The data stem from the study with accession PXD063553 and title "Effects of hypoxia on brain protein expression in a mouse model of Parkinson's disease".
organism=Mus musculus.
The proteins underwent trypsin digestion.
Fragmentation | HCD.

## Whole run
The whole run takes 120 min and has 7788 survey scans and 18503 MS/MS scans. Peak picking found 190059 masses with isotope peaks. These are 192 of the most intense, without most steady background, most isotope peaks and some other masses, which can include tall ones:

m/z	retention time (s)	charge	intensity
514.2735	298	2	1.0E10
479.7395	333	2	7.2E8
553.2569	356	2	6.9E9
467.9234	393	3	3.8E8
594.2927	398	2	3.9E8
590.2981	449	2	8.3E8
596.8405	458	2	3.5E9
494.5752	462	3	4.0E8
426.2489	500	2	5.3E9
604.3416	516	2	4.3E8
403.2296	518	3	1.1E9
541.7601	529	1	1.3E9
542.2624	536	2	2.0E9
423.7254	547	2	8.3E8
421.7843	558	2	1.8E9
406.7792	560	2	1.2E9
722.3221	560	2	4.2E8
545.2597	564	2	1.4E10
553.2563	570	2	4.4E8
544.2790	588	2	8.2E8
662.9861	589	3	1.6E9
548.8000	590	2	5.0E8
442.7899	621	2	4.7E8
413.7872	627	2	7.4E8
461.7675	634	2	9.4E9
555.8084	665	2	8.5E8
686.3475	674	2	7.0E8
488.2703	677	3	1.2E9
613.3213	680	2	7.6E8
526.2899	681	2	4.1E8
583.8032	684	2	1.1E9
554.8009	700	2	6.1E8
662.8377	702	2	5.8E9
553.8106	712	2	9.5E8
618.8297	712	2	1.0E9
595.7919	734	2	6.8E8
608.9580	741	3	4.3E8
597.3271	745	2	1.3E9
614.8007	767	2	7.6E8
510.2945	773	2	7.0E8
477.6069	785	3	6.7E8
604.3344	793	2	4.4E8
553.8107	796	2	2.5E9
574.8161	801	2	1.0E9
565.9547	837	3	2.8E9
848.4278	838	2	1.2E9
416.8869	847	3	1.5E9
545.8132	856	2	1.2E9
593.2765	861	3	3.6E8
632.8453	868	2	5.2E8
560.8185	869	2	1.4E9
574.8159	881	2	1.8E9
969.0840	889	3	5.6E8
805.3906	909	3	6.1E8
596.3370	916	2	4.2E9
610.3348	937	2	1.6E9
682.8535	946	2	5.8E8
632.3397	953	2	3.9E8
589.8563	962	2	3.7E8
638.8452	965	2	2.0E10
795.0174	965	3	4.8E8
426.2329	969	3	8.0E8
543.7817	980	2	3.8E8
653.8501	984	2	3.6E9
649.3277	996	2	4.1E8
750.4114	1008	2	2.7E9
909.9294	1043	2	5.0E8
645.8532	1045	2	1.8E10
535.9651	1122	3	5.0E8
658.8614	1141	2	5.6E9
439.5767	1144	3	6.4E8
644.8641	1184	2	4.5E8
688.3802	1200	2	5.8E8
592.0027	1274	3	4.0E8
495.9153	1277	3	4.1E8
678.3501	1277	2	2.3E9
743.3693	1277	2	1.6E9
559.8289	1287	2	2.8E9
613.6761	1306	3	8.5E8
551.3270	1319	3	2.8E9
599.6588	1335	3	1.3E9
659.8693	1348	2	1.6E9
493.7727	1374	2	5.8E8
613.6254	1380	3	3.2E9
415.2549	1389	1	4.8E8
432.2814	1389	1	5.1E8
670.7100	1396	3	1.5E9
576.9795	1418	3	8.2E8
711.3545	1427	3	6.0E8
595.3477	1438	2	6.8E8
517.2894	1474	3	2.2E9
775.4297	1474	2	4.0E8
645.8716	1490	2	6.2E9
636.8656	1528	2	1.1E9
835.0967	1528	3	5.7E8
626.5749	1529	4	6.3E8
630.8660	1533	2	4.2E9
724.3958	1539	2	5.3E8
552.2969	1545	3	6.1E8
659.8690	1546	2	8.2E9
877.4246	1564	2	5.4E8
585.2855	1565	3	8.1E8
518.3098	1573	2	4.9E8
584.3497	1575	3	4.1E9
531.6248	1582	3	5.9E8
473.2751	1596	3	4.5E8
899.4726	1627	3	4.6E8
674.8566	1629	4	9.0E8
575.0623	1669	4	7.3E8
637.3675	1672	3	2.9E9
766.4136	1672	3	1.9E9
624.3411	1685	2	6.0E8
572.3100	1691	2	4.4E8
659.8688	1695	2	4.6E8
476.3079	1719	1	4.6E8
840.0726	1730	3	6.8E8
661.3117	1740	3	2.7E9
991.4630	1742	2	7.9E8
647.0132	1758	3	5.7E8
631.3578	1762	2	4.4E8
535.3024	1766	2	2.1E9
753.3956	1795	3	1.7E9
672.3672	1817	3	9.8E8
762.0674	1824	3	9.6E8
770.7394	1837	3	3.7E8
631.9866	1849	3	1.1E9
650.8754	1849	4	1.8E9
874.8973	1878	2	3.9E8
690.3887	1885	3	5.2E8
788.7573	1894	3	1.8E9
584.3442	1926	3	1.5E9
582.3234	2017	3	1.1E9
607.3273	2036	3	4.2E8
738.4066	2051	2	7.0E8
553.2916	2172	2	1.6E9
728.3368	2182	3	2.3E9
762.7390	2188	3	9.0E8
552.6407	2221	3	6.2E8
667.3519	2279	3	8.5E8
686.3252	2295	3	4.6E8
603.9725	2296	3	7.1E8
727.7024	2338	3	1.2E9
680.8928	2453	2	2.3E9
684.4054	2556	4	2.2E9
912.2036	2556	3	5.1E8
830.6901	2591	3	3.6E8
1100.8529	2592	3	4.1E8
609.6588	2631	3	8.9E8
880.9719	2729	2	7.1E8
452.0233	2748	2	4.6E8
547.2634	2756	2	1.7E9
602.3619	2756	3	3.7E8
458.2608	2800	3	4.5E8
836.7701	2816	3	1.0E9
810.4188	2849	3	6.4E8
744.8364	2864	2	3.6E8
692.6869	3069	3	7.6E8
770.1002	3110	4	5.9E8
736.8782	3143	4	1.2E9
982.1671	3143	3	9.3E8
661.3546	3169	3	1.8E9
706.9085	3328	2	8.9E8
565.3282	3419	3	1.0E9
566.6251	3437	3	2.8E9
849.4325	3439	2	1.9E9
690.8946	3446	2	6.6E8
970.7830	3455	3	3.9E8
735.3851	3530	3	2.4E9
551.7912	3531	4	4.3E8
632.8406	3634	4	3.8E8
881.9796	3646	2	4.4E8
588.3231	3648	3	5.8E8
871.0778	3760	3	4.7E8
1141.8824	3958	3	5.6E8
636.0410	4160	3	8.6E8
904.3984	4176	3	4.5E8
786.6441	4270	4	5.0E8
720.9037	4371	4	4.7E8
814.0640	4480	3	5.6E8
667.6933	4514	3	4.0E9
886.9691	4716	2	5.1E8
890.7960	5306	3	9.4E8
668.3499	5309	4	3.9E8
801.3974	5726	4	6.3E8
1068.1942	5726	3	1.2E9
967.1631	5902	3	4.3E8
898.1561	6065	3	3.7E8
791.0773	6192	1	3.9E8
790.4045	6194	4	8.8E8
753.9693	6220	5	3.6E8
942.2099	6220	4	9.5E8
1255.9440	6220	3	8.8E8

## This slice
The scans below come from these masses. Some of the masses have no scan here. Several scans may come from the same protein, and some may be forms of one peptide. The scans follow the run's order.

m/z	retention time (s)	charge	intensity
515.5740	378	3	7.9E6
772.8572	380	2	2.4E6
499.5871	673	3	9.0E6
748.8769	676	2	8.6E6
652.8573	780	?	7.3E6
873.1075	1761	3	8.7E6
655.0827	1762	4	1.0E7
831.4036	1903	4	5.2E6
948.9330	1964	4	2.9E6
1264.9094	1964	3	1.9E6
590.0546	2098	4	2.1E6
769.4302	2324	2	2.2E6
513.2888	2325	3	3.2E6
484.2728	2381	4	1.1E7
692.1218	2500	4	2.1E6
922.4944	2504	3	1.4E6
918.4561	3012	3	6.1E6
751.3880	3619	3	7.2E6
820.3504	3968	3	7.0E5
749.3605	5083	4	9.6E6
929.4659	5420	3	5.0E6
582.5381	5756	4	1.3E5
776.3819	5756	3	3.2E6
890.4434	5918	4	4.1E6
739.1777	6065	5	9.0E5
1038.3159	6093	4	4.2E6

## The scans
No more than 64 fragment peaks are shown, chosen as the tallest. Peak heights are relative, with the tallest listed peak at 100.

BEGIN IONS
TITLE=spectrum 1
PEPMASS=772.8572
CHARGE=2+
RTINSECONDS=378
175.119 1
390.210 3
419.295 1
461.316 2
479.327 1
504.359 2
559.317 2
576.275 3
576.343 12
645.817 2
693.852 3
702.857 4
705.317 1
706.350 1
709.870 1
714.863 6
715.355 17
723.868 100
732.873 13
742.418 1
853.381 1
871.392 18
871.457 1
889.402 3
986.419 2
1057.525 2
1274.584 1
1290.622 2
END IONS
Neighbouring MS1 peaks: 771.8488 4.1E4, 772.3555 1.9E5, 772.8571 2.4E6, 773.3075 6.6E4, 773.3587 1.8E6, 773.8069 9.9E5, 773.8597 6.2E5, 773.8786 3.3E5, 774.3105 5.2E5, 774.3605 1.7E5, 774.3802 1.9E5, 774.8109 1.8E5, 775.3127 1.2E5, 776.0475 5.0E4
Best match: [+304.2071]-RDPS[+79.9663]EGEASGR [very strong, 99%]
From: Serine/threonine-protein kinase MARK1 (Mark1, Q8VHJ5)
Ion assignments:
y1 175.119
y4 390.210
y6 576.275
y7 705.317
b1 461.316
b2 576.343
y9-H3PO4 871.392
y10-H3PO4 986.419
b2-NH3 559.317
b4-H3PO4 742.418
b5-H3PO4 871.457
b7-H3PO4 1057.525
parent-H3PO4^2 723.868

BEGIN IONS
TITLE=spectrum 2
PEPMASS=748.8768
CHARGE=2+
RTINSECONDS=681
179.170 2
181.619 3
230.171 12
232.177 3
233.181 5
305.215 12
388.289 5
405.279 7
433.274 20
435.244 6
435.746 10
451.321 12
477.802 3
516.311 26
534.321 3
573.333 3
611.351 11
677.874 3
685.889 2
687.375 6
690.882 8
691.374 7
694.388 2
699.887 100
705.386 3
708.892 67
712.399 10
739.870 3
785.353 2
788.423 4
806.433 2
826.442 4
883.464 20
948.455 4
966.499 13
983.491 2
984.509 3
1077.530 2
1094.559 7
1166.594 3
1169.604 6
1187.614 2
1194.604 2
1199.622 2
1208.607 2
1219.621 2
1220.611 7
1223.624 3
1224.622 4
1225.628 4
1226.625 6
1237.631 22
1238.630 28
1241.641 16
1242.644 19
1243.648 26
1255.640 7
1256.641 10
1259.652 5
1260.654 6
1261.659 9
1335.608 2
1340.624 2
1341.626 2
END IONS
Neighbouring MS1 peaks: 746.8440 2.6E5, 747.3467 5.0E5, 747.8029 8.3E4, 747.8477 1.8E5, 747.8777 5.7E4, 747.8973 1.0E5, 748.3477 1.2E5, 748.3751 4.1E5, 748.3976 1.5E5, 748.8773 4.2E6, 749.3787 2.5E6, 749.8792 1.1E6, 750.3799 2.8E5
Best match: [+304.2071]-QT[+79.9663]GNTC[+57.0215]K[+304.2071] [very strong, 99%]
From: Synaptophysin (Syp, Q62277)
Ion assignments:
y1 451.321
y2 611.351
y3 712.399
y4 826.442
y5 883.464
b1 433.274
b4 785.353
y3-H2O 694.388
y6-H3PO4 966.499
b2-H3PO4 516.311
b3-H3PO4 573.333
b4-H3PO4 687.375
b5-H3PO4 788.423
b6-H3PO4 948.455
a1 405.279
parent-H3PO4^2 699.887
parent-H2O^2 739.870
tag ion 305.215

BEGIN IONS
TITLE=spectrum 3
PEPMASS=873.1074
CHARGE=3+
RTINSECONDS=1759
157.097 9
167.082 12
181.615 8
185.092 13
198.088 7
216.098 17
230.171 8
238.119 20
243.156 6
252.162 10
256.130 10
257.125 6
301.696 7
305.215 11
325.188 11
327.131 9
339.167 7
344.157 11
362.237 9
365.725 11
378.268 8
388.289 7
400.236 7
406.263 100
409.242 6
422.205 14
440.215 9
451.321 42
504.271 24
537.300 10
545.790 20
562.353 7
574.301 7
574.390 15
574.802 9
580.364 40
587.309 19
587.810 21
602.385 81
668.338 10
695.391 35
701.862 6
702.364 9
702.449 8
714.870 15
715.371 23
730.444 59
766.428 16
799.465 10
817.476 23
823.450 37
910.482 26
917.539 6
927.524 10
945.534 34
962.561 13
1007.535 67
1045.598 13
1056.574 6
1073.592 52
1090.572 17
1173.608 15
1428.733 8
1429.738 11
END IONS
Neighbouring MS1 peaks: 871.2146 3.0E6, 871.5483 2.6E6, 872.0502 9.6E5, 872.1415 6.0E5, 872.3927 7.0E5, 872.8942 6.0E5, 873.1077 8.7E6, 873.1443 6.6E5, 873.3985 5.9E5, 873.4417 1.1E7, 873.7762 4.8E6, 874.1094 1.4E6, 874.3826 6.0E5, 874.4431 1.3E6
Best match: [+304.2071]-TPVQSQQPSATT[+79.9663]PSGADEK[+304.2071] [strong, 90%]; or [+304.2071]-TPVQSQQPS[+79.9663]ATTPSGADEK[+304.2071] [very weak, 5%]
From: 26S proteasome non-ATPase regulatory subunit 2 (Psmd2, Q8VDM4)
Ion assignments (best match):
y1 451.321
y2 580.364
y3 695.391
y4 766.428
y5 823.450
y6 910.482
y7 1007.535
y7^2 504.271
b1 406.263
b3 602.385
b4 730.444
b5 817.476
b6 945.534
b7 1073.592
y2-H2O 562.353
y8-H3PO4 1090.572
y8-H3PO4^2 545.790
b5-H2O 799.465
b6-H2O 927.524
b7-NH3 1056.574
a1 378.268
a3 574.390
a4 702.449
a6 917.539
a7 1045.598
int(PS-CO) 157.097
int(PS-H2O) 167.082
int(PS) 185.092
int(QS-H2O) 198.088
int(QS) 216.098
int(PSA-H2O) 238.119
int(PSA) 256.130
int(QQ) 257.125
int(PVQ) 325.188
int(QSQ) 344.157
int(PVQSQQ) 668.338
tag ion 305.215

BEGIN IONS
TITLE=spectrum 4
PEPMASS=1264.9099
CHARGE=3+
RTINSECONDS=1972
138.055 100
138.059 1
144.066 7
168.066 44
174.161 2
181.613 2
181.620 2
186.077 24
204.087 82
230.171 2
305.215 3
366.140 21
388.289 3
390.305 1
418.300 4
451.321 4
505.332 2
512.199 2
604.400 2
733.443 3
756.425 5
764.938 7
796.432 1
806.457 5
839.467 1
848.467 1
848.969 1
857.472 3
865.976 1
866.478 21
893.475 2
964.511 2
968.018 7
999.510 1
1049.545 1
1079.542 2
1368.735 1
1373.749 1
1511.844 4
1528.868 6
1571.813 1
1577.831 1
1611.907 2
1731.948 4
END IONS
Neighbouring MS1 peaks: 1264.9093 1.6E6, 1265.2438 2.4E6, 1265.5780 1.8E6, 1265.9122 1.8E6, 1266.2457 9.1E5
Best match: [+304.2071]-LSVEC[+57.0215]ANK[+304.2071] plus an N-glycan near 2264 Da; its composition is open [strong, 90%]
From: Synaptophysin (Syp, Q62277)
Ion assignments:
y1 451.321
y4 796.432
b1 418.300
b2 505.332
b3 604.400
b4 733.443
b5 893.475
b6 964.511
a1 390.305
HexNAc fragment 138.055
HexNAc fragment 144.066
HexNAc-2H2O 168.066
HexNAc-H2O 186.077
HexNAc 204.087
HexHexNAc 366.140
HexHexNAcFuc 512.199
Y0^2 764.938
Y1^2 866.478
Y2^2 968.018
Y0 1528.868
Y1 1731.948
tag ion 305.215

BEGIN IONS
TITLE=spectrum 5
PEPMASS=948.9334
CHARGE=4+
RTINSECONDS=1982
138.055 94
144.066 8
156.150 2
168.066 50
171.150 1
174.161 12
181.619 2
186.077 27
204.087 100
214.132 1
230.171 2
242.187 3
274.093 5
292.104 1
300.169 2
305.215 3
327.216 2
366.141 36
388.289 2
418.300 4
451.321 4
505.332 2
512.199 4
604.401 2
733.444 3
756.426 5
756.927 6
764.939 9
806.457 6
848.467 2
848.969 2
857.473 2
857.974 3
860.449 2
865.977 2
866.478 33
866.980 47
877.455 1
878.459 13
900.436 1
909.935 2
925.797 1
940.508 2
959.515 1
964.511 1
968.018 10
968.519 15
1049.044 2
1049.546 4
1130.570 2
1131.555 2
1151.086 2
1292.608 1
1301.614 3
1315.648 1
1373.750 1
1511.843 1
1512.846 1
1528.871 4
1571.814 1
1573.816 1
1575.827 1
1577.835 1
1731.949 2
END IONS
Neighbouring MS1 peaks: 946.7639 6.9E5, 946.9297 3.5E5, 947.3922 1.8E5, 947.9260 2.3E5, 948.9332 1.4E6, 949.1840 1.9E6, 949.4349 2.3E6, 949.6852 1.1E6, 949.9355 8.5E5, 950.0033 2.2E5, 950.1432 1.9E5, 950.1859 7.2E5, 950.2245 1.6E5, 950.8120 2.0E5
Best match: [+304.2071]-LSVEC[+57.0215]ANK[+304.2071] plus an N-glycan near 2264 Da; its composition is open [strong, 90%]
From: Synaptophysin (Syp, Q62277)
Ion assignments:
y1 451.321
b1 418.300
b2 505.332
b3 604.401
b4 733.444
b6 964.511
HexNAc fragment 138.055
HexNAc fragment 144.066
HexNAc-2H2O 168.066
HexNAc-H2O 186.077
HexNAc 204.087
HexHexNAc 366.141
HexHexNAcFuc 512.199
Y0^2 764.939
Y1^2 866.478
Y2^2 968.018
Y3^2 1049.044
Y0 1528.871
Y1 1731.949
tag ion 305.215
Y1^2 iso1 866.980
Y2^2 iso1 968.519
Y3^2 iso1 1049.546

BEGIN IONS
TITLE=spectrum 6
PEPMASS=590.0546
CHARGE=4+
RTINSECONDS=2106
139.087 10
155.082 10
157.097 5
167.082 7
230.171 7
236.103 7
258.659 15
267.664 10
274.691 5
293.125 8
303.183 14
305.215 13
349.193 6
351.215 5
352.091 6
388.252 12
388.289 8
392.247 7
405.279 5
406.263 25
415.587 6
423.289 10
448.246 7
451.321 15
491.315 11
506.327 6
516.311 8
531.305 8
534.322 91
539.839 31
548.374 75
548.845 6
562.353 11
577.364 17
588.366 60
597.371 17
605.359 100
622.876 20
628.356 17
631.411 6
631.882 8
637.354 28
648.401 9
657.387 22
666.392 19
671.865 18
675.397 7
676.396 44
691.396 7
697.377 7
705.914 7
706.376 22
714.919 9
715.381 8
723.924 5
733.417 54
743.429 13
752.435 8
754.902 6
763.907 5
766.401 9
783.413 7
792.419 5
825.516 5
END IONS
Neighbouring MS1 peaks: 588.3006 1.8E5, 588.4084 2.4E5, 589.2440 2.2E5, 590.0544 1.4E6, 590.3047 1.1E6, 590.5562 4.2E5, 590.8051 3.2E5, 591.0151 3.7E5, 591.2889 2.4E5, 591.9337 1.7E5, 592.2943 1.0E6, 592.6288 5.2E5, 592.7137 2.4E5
Best match: [+304.2071]-TQAAGPSS[+79.9663]PPRPPT[+79.9663]PK[+304.2071] [strong, 85%]; or [+304.2071]-TQAAGPS[+79.9663]SPPRPPT[+79.9663]PK[+304.2071] [very weak, 10%]
From: DNA repair protein XRCC1 (Xrcc1, Q60596)
Ion assignments (best match):
y1 451.321
y2 548.374
y2^2 274.691
y8^2 637.354
b1 406.263
b2 534.322
b3 605.359
b4 676.396
b5 733.417
y3-H3PO4 631.411
y5-H3PO4 825.516
y6-H3PO4^2 491.315
y7-H3PO4^2 539.839
y8-H3PO4^2 588.366
y9-H3PO4^2 671.865
y10-H3PO4^2 715.381
y11-H3PO4^2 763.907
y12-H3PO4^2 792.419
b2-H2O 516.311
a2 506.327
a3 577.364
a4 648.401
int(GP) 155.082
int(PPR) 351.215
int(PSS[+79.9663]) 352.091
tag ion 305.215

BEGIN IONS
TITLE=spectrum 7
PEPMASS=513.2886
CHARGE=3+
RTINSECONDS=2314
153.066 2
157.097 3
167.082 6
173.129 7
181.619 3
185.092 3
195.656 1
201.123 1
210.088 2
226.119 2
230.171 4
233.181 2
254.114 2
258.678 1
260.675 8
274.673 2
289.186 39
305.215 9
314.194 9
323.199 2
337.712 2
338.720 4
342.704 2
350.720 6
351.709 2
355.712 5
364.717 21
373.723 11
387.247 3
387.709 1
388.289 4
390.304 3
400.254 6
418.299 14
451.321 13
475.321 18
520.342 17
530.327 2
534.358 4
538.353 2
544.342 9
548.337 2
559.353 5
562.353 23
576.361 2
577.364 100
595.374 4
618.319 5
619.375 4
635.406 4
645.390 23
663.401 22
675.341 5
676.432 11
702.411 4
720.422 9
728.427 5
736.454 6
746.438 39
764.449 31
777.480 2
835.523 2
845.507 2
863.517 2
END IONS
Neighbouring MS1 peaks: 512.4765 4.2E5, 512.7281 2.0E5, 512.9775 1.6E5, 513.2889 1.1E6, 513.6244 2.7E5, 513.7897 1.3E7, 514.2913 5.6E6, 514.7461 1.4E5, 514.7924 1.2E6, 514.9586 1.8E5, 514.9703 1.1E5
Best match: [+304.2071]-LGSTTVGS[+79.9663]K[+304.2071] [very strong, 99%]
From: Serine/threonine-protein kinase MARK1 (Mark1, Q8VHJ5)
Ion assignments:
y1 451.321
y2 618.319
y3 675.341
y4^2 387.709
b1 418.299
b2 475.321
b3 562.353
b4 663.401
b5 764.449
b6 863.517
y2-H3PO4 520.342
y2-H3PO4^2 260.675
y3-H3PO4 577.364
y3-H3PO4^2 289.186
y4-H3PO4 676.432
y4-H3PO4^2 338.720
y5-H3PO4 777.480
b3-H2O 544.342
b4-H2O 645.390
b5-H2O 746.438
b6-H2O 845.507
a1 390.304
a3 534.358
a4 635.406
a5 736.454
a6 835.523
int(VG) 157.097
int(TV-CO) 173.129
int(TV) 201.123
tag ion 305.215

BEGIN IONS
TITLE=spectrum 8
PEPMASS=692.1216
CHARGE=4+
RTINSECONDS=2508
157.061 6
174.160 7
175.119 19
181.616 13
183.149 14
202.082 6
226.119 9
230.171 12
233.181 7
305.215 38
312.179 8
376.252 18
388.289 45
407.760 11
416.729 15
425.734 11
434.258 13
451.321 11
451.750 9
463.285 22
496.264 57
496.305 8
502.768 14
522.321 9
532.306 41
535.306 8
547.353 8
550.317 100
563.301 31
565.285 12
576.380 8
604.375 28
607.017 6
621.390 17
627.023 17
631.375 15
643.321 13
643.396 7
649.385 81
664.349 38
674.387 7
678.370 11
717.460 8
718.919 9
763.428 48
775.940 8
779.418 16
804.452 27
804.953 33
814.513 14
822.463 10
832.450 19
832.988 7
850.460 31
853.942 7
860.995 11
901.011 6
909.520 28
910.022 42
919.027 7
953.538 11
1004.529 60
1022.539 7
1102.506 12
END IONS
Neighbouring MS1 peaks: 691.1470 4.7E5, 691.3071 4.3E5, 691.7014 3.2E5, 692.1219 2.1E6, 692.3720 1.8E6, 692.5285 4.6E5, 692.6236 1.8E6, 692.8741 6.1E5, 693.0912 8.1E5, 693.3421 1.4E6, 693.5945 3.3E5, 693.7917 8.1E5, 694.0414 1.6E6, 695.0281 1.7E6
Best match: [+304.2071]-ASSVNSPLGNK[+304.2071]PQTLS[+79.9663]PSHR [very strong, 99%]
From: Zinc finger C2HC domain-containing protein 1A (Zc2hc1a, Q8BJH1)
Ion assignments:
y1 175.119
y2 312.179
y4 496.264
y9 1102.506
b1 376.252
b2 463.285
b3 550.317
b4 649.385
b5 763.428
b6 850.460
y5-H3PO4 565.285
y6-H3PO4 678.370
y7-H3PO4 779.418
y9-H3PO4 1004.529
y9-H3PO4^2 502.768
y10-H3PO4^2 718.919
y11-H3PO4^2 775.940
y12-H3PO4^2 804.452
y13-H3PO4^2 860.995
y14-H3PO4^2 909.520
b3-H2O 532.306
b4-H2O 631.375
b6-H2O 832.450
a3 522.321
a4 621.390
a6 822.463
int(NS) 202.082
int(PQ) 226.119
int(NK[+304.2071]) 547.353
int(GNK[+304.2071]) 604.375
int(LGNK[+304.2071]) 717.460
int(PLGNK[+304.2071]) 814.513
tag ion 305.215
y12-H3PO4^2 iso1 804.953
y14-H3PO4^2 iso1 910.022

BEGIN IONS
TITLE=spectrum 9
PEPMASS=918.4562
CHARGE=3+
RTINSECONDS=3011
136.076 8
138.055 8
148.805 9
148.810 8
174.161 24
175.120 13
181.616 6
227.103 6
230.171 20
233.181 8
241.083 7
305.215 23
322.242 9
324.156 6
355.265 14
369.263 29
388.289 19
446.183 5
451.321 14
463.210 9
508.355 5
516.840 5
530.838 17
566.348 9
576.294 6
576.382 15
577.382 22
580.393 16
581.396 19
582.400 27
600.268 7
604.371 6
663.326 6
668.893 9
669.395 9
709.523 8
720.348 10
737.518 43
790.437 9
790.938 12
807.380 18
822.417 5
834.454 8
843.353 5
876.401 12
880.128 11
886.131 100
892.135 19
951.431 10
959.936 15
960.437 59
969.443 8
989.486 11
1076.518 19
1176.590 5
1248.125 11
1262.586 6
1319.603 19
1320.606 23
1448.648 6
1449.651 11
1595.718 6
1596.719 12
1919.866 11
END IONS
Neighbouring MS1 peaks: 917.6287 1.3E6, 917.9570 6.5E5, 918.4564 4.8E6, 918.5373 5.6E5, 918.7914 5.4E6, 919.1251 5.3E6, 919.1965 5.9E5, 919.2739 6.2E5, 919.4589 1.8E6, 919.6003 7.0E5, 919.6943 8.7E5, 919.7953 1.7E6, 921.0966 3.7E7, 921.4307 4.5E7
Best match: [+304.2071]-K[+304.2071]PPEFEGGESLS[+79.9663]SGSLC[+57.0215]QR [strong, 95%]
From: Serine/threonine-protein kinase MARK1 (Mark1, Q8VHJ5)
Ion assignments:
y1 175.120
y3 463.210
y4 576.294
y5 663.326
y6 720.348
y7 807.380
b1 737.518
b1^2 369.263
b4^2 530.838
b5^2 604.371
b6^2 668.893
b9^2 790.437
y3-NH3 446.183
y8-H3PO4 876.401
y9-H3PO4 989.486
y10-H3PO4 1076.518
y12-H3PO4 1262.586
y13-H3PO4 1319.603
y14-H3PO4 1448.648
y15-H3PO4 1595.718
y18-H3PO4^2 959.936
a1 709.523
int(PPE) 324.156
int(PPEFE) 600.268
tag ion 305.215
b6^2 iso1 669.395
b9^2 iso1 790.938
y13-H3PO4 iso1 1320.606

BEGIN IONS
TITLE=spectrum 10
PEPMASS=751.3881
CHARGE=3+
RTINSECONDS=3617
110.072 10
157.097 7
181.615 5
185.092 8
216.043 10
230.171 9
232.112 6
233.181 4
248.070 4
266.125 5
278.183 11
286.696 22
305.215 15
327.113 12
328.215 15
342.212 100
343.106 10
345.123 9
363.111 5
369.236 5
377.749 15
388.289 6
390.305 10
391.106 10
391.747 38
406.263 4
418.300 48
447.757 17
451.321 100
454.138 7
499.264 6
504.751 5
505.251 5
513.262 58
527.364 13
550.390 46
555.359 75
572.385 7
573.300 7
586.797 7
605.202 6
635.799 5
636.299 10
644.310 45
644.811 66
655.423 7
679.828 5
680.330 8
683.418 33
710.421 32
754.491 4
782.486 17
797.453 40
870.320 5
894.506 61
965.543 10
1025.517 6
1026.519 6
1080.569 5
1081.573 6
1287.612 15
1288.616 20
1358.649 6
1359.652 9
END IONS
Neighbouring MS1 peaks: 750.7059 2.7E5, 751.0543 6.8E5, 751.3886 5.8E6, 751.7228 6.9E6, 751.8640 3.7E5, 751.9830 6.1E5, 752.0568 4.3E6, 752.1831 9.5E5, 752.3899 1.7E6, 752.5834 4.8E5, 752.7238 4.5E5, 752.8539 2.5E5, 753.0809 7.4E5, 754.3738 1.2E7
Best match: [+304.2071]-LHQVY[+79.9663]FDAPSC[+57.0215]VK[+304.2071] [very strong, 99%]
From: Synaptophysin (Syp, Q62277)
Ion assignments:
y1 451.321
y2 550.390
y3 710.421
y4 797.453
y5 894.506
y5^2 447.757
y6 965.543
y7 1080.569
b1 418.300
b2 555.359
b2^2 278.183
b3 683.418
b3^2 342.212
b4 782.486
b4^2 391.747
b5 1025.517
b5^2 513.262
b6^2 586.797
b7 1287.612
b7^2 644.310
b8 1358.649
b8^2 679.828
b5-NH3^2 504.751
b7-NH3^2 635.799
a1 390.305
a2 527.364
a3 655.423
a4 754.491
int(PS-CO) 157.097
int(PS) 185.092
int(SC[+57.0215]) 248.070
int(HQ) 266.125
int(PSC[+57.0215]-H2O) 327.113
int(VY[+79.9663]) 343.106
int(PSC[+57.0215]) 345.123
int(Y[+79.9663]F-CO) 363.111
int(Y[+79.9663]F) 391.106
int(VY[+79.9663]FD) 605.202
H immonium 110.072
Y(ph) immonium 216.043
tag ion 305.215
b5-NH3^2 iso1 505.251
b7^2 iso1 644.811
b5 iso1 1026.519
y7 iso1 1081.573
b7 iso1 1288.616
b8 iso1 1359.652

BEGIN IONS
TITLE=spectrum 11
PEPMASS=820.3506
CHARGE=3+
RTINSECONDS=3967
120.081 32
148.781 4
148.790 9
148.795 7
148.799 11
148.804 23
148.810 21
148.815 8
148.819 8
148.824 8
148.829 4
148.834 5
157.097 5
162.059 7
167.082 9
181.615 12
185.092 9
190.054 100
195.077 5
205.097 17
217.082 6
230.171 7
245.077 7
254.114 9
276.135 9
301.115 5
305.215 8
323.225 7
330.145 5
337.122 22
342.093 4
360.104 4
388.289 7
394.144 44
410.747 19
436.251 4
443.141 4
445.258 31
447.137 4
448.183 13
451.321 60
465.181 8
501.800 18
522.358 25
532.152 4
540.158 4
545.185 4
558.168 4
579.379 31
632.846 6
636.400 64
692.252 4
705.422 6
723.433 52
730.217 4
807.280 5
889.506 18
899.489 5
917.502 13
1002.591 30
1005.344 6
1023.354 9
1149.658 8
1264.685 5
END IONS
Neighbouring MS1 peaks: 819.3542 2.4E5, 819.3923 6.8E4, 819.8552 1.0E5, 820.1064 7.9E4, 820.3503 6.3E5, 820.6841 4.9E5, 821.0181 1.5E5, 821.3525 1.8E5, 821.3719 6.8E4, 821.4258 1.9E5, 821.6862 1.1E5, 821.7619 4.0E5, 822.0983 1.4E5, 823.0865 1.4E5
Best match: [+42.0106]-M[+15.9949]FGAGDEDDTDFLS[+79.9663]PSGGAK[+304.2071] [very strong, 99%]
From: FK506-binding protein 15 (Fkbp15, Q6P9Q6)
Ion assignments:
y1 451.321
y2 522.358
y3 579.379
y4 636.400
y5 723.433
y6^2 410.747
b1 190.054
b2 337.122
b3 394.144
b4 465.181
y5-H2O 705.422
y7-H3PO4 889.506
y7-H3PO4^2 445.258
y8-H3PO4 1002.591
y8-H3PO4^2 501.800
y9-H3PO4 1149.658
y10-H3PO4 1264.685
y10-H3PO4^2 632.846
b3-CH4SO 330.145
a1 162.059
int(PS-CO) 157.097
int(PS-H2O) 167.082
int(PS) 185.092
int(FG) 205.097
int(DT) 217.082
int(DE) 245.077
int(FGA) 276.135
int(GAGD) 301.115
int(DED-H2O) 342.093
int(DED) 360.104
int(DDTD) 447.137
F immonium 120.081
tag ion 305.215

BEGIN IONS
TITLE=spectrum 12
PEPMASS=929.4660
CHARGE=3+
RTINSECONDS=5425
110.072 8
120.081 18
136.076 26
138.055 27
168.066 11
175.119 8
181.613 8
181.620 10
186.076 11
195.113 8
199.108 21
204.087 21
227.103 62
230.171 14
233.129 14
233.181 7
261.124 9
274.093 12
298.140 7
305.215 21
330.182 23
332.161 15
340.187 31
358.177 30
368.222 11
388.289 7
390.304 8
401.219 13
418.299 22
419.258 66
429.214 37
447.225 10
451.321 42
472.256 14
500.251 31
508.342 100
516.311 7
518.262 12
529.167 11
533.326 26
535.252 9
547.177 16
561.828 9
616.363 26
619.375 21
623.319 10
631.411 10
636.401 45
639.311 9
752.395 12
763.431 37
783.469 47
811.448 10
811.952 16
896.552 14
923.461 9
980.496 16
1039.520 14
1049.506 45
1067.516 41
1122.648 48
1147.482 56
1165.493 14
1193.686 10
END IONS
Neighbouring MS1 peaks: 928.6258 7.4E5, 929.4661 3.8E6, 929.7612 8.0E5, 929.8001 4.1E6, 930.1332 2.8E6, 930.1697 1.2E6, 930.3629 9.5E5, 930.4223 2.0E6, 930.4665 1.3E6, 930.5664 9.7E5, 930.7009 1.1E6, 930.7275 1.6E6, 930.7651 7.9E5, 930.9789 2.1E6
Best match: [+304.2071]-LDT[+79.9663]FC[+57.0215]GSPPYAAPELFQGK[+304.2071] [very strong, 99%]
From: Serine/threonine-protein kinase MARK1 (Mark1, Q8VHJ5) (or a close relative)
Ion assignments:
y1 451.321
y2 508.342
y3 636.401
y4 783.469
y5 896.552
y7 1122.648
y7^2 561.828
y8 1193.686
y12^2 811.448
b1 418.299
b2 533.326
b7 1165.493
y3-NH3 619.375
b3-H3PO4 616.363
b4-H3PO4 763.431
b7-H3PO4 1067.516
b7-H2O 1147.482
a1 390.304
parent-H2O^3 923.461
int(PP) 195.113
int(PE-CO) 199.108
int(PE) 227.103
int(PY-CO) 233.129
int(PY) 261.124
int(APE) 298.140
int(PYA) 332.161
int(PEL) 340.187
int(PPY) 358.177
int(PPYA) 429.214
int(PPYAA) 500.251
int(ELFQ) 518.262
F immonium 120.081
Y immonium 136.076
tag ion 305.215
y12^2 iso1 811.952

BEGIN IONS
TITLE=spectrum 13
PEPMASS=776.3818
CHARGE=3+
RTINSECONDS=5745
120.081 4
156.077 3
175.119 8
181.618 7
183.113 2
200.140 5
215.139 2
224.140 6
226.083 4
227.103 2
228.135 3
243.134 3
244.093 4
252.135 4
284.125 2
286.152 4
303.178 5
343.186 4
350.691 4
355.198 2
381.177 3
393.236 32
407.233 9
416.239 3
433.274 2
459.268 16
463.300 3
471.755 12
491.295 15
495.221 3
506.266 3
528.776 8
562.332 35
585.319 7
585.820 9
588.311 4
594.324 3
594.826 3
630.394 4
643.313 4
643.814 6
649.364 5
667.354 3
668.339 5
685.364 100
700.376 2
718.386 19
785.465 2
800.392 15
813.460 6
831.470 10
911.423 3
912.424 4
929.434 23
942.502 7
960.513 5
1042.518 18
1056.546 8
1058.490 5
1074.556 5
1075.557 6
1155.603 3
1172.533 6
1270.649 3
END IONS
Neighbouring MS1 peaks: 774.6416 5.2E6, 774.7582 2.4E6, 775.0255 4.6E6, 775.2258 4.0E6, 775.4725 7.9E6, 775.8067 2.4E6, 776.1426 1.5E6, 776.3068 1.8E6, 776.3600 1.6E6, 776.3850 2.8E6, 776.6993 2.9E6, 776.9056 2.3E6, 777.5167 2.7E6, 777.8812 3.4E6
Best match: [+304.2071]-WASS[+79.9663]LENLLEDPEGVQR [very strong, 98%]
From: Regulator of G-protein signaling 10 (Rgs10, Q9CQE5)
Ion assignments:
y1 175.119
y2 303.178
y4 459.268
y5 588.311
y6 685.364
y6^2 343.186
y7 800.392
y9 1042.518
y10 1155.603
b1 491.295
b2 562.332
b3 649.364
b6 1058.490
b7 1172.533
y2-NH3 286.152
y6-H2O 667.354
y6-NH3 668.339
b4-H3PO4 718.386
b5-H3PO4 831.470
b6-H3PO4 960.513
b7-H3PO4 1074.556
a1 463.300
int(NL-CO) 200.140
int(LE-CO) 215.139
int(EN-H2O) 226.083
int(PE) 227.103
int(NL) 228.135
int(LE) 243.134
int(EN) 244.093
int(PEG) 284.125
b7-H3PO4 iso1 1075.557

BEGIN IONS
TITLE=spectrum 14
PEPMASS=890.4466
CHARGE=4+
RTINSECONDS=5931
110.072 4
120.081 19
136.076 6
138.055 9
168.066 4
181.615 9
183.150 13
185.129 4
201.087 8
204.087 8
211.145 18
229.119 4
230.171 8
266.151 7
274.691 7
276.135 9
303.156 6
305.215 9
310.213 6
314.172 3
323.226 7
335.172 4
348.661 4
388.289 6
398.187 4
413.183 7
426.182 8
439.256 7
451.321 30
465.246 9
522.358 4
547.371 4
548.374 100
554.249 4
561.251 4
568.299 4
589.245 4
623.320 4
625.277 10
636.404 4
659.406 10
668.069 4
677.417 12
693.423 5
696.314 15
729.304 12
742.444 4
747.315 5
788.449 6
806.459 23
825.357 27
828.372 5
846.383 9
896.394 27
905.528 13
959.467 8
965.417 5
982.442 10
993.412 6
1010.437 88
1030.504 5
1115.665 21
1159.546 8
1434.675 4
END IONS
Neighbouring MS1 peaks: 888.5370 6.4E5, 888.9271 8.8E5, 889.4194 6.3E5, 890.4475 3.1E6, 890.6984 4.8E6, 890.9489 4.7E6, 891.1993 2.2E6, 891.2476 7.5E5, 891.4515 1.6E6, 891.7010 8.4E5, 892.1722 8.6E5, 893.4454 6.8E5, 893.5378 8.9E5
Best match: [+304.2071]-C[+57.0215]C[+57.0215]AEANPPAC[+57.0215]YGTVLAEFQPLVEEPK[+304.2071] [strong, 90%]
From: Albumin (Alb, P07724)
Ion assignments:
y1 451.321
y2 548.374
y2^2 274.691
y3 677.417
y4 806.459
y5 905.528
y7 1115.665
b1 465.246
b2 625.277
b3 696.314
b4 825.357
b5 896.394
b6 1010.437
y3-H2O 659.406
y4-H2O 788.449
b6-NH3 993.412
a6 982.442
int(PL-CO) 183.150
int(LA) 185.129
int(AE) 201.087
int(PL) 211.145
int(VE) 229.119
int(PPA) 266.151
int(FQ) 276.135
int(PLV) 310.213
int(LAE) 314.172
int(PPAC[+57.0215]) 426.182
int(PLVE) 439.256
int(PLVEE) 568.299
int(PPAC[+57.0215]Y) 589.245
F immonium 120.081
Y immonium 136.076
tag ion 305.215

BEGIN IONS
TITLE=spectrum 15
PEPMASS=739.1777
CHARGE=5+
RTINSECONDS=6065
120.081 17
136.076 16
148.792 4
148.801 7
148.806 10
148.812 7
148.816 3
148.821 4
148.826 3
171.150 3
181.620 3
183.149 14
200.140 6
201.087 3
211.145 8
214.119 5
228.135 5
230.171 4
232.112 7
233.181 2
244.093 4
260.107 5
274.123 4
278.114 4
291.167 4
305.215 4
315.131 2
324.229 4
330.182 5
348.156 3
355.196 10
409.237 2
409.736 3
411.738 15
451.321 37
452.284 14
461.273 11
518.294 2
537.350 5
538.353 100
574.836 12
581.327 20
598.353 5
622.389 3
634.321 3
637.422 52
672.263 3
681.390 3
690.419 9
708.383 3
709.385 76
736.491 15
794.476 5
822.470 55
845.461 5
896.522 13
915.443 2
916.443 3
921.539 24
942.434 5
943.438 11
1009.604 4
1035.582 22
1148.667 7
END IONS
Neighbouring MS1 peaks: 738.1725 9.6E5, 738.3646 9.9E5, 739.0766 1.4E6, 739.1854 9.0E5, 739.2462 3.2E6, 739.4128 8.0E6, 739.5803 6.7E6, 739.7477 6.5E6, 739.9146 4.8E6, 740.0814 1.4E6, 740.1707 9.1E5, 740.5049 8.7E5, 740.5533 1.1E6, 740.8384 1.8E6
Best match: [+304.2071]-FEQLVNIGSSYNYGSEDQAEFLC[+57.0215]VVSK[+304.2071] [very strong, 99%]
From: Potassium channel tetramerisation domain containing 17 (Kctd17, E0CYQ0)
Ion assignments:
y1 451.321
y2 538.353
y3 637.422
y4 736.491
y5 896.522
y6 1009.604
b1 452.284
b2 581.327
b3 709.385
b4 822.470
b5 921.539
b6 1035.582
b7 1148.667
a3 681.390
a4 794.476
int(NI-CO) 200.140
int(AE) 201.087
int(VN) 214.119
int(NI) 228.135
int(C[+57.0215]V-CO) 232.112
int(DQ) 244.093
int(C[+57.0215]V) 260.107
int(LC[+57.0215]) 274.123
int(YN) 278.114
int(DQA) 315.131
int(AEF) 348.156
F immonium 120.081
Y immonium 136.076
tag ion 305.215

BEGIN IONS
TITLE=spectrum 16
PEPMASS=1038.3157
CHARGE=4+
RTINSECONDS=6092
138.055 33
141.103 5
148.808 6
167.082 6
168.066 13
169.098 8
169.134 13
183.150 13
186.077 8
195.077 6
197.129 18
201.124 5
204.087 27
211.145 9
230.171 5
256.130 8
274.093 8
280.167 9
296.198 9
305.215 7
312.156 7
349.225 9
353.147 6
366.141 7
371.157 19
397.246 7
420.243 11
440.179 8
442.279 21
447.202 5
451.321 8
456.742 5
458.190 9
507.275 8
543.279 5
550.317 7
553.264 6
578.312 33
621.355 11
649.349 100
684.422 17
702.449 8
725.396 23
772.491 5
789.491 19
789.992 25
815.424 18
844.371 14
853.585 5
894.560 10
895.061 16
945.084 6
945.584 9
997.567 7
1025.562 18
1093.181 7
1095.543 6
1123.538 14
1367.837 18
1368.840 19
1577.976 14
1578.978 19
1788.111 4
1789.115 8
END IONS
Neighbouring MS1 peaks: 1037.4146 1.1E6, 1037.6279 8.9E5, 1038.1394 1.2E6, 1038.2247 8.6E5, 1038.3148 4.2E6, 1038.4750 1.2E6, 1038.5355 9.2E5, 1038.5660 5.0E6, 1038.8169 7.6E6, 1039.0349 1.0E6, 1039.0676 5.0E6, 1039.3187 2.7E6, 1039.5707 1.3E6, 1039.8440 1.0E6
Best match: [+304.2071]-DSAAPS[+79.9663]PIPASDSLSADPVVTPLPLPLK[+304.2071]PGEPGLR [strong, 90%]
From: FK506-binding protein 15 (Fkbp15, Q6P9Q6)
Ion assignments:
y4 442.279
y7 725.396
y10 1367.837
y10^2 684.422
y12 1577.976
y12^2 789.491
y14 1788.111
y14^2 894.560
y15^2 945.084
b1 420.243
b2 507.275
b3 578.312
b4 649.349
b8 1123.538
b6-H3PO4 815.424
b8-H3PO4 1025.562
a3 550.317
a4 621.355
a8 1095.543
int(AP-CO) 141.103
int(AP) 169.098
int(PV-CO) 169.134
int(PI-CO) 183.150
int(PV) 197.129
int(SL) 201.124
int(PI) 211.145
int(PAS) 256.130
int(PVV) 296.198
int(DPV) 312.156
int(PASD) 371.157
int(PVVT) 397.246
int(PASDS) 458.190
int(PLPLK[+304.2071]) 853.585
tag ion 305.215
y12^2 iso1 789.992
y14^2 iso1 895.061
y15^2 iso1 945.584
y10 iso1 1368.840
y12 iso1 1578.978
y14 iso1 1789.115

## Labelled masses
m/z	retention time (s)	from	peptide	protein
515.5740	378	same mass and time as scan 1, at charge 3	[+304.2071]-RDPS[+79.9663]EGEASGR	Mark1
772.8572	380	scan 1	[+304.2071]-RDPS[+79.9663]EGEASGR	Mark1
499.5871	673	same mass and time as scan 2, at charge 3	[+304.2071]-QT[+79.9663]GNTC[+57.0215]K[+304.2071]	Syp
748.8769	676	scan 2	[+304.2071]-QT[+79.9663]GNTC[+57.0215]K[+304.2071]	Syp
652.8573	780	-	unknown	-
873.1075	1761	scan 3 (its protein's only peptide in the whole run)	[+304.2071]-TPVQSQQPSATT[+79.9663]PSGADEK[+304.2071] (site uncertain)	Psmd2 (rests on one peptide)
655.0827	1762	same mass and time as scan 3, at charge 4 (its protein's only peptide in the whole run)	[+304.2071]-TPVQSQQPSATT[+79.9663]PSGADEK[+304.2071] (site uncertain)	Psmd2 (rests on one peptide)
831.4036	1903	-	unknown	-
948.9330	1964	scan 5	[+304.2071]-LSVEC[+57.0215]ANK[+304.2071], glycosylated (about 2264 Da of glycan, composition uncertain)	Syp
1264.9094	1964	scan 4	[+304.2071]-LSVEC[+57.0215]ANK[+304.2071] plus an N-glycan near 2264 Da; its composition is open	Syp
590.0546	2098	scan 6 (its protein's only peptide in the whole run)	[+304.2071]-TQAAGPSS[+79.9663]PPRPPT[+79.9663]PK[+304.2071] (site uncertain)	Xrcc1 (rests on one peptide)
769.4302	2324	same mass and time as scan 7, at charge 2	[+304.2071]-LGSTTVGS[+79.9663]K[+304.2071]	Mark1
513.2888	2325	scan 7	[+304.2071]-LGSTTVGS[+79.9663]K[+304.2071]	Mark1
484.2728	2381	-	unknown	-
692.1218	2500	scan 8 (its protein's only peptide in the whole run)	[+304.2071]-ASSVNSPLGNK[+304.2071]PQTLS[+79.9663]PSHR	Zc2hc1a (rests on one peptide)
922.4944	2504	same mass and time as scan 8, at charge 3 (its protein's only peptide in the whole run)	[+304.2071]-ASSVNSPLGNK[+304.2071]PQTLS[+79.9663]PSHR	Zc2hc1a (rests on one peptide)
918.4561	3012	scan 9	[+304.2071]-K[+304.2071]PPEFEGGESLS[+79.9663]SGSLC[+57.0215]QR	Mark1
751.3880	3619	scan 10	[+304.2071]-LHQVY[+79.9663]FDAPSC[+57.0215]VK[+304.2071]	Syp
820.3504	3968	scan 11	[+42.0106]-M[+15.9949]FGAGDEDDTDFLS[+79.9663]PSGGAK[+304.2071]	Fkbp15
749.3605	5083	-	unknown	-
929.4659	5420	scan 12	[+304.2071]-LDT[+79.9663]FC[+57.0215]GSPPYAAPELFQGK[+304.2071]	Mark1 (or a close relative)
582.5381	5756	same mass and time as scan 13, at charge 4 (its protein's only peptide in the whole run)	[+304.2071]-WASS[+79.9663]LENLLEDPEGVQR	Rgs10 (rests on one peptide)
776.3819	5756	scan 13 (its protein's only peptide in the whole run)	[+304.2071]-WASS[+79.9663]LENLLEDPEGVQR	Rgs10 (rests on one peptide)
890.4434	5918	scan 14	[+304.2071]-C[+57.0215]C[+57.0215]AEANPPAC[+57.0215]YGTVLAEFQPLVEEPK[+304.2071]	Alb
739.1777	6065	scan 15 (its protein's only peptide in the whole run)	[+304.2071]-FEQLVNIGSSYNYGSEDQAEFLC[+57.0215]VVSK[+304.2071]	Kctd17 (rests on one peptide)
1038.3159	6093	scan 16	[+304.2071]-DSAAPS[+79.9663]PIPASDSLSADPVVTPLPLPLK[+304.2071]PGEPGLR	Fkbp15

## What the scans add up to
- Scans 1, 7, 9 and 12: 4 peptides of Serine/threonine-protein kinase MARK1 (Mark1, Q8VHJ5). These scans cover residues 213-231, 371-389, 461-469 and 663-673 of its 795 residues. 1 of the peptides could also come from a close relative.
- Scans 2, 4, 5 and 10: 3 peptides of Synaptophysin (Syp, Q62277). These scans cover residues 53-60, 77-89 and 186-192 of its 314 residues.
- Scans 11 and 16: 2 peptides of FK506-binding protein 15 (Fkbp15, Q6P9Q6). These scans cover residues 1-20 and 305-339 of its 1216 residues.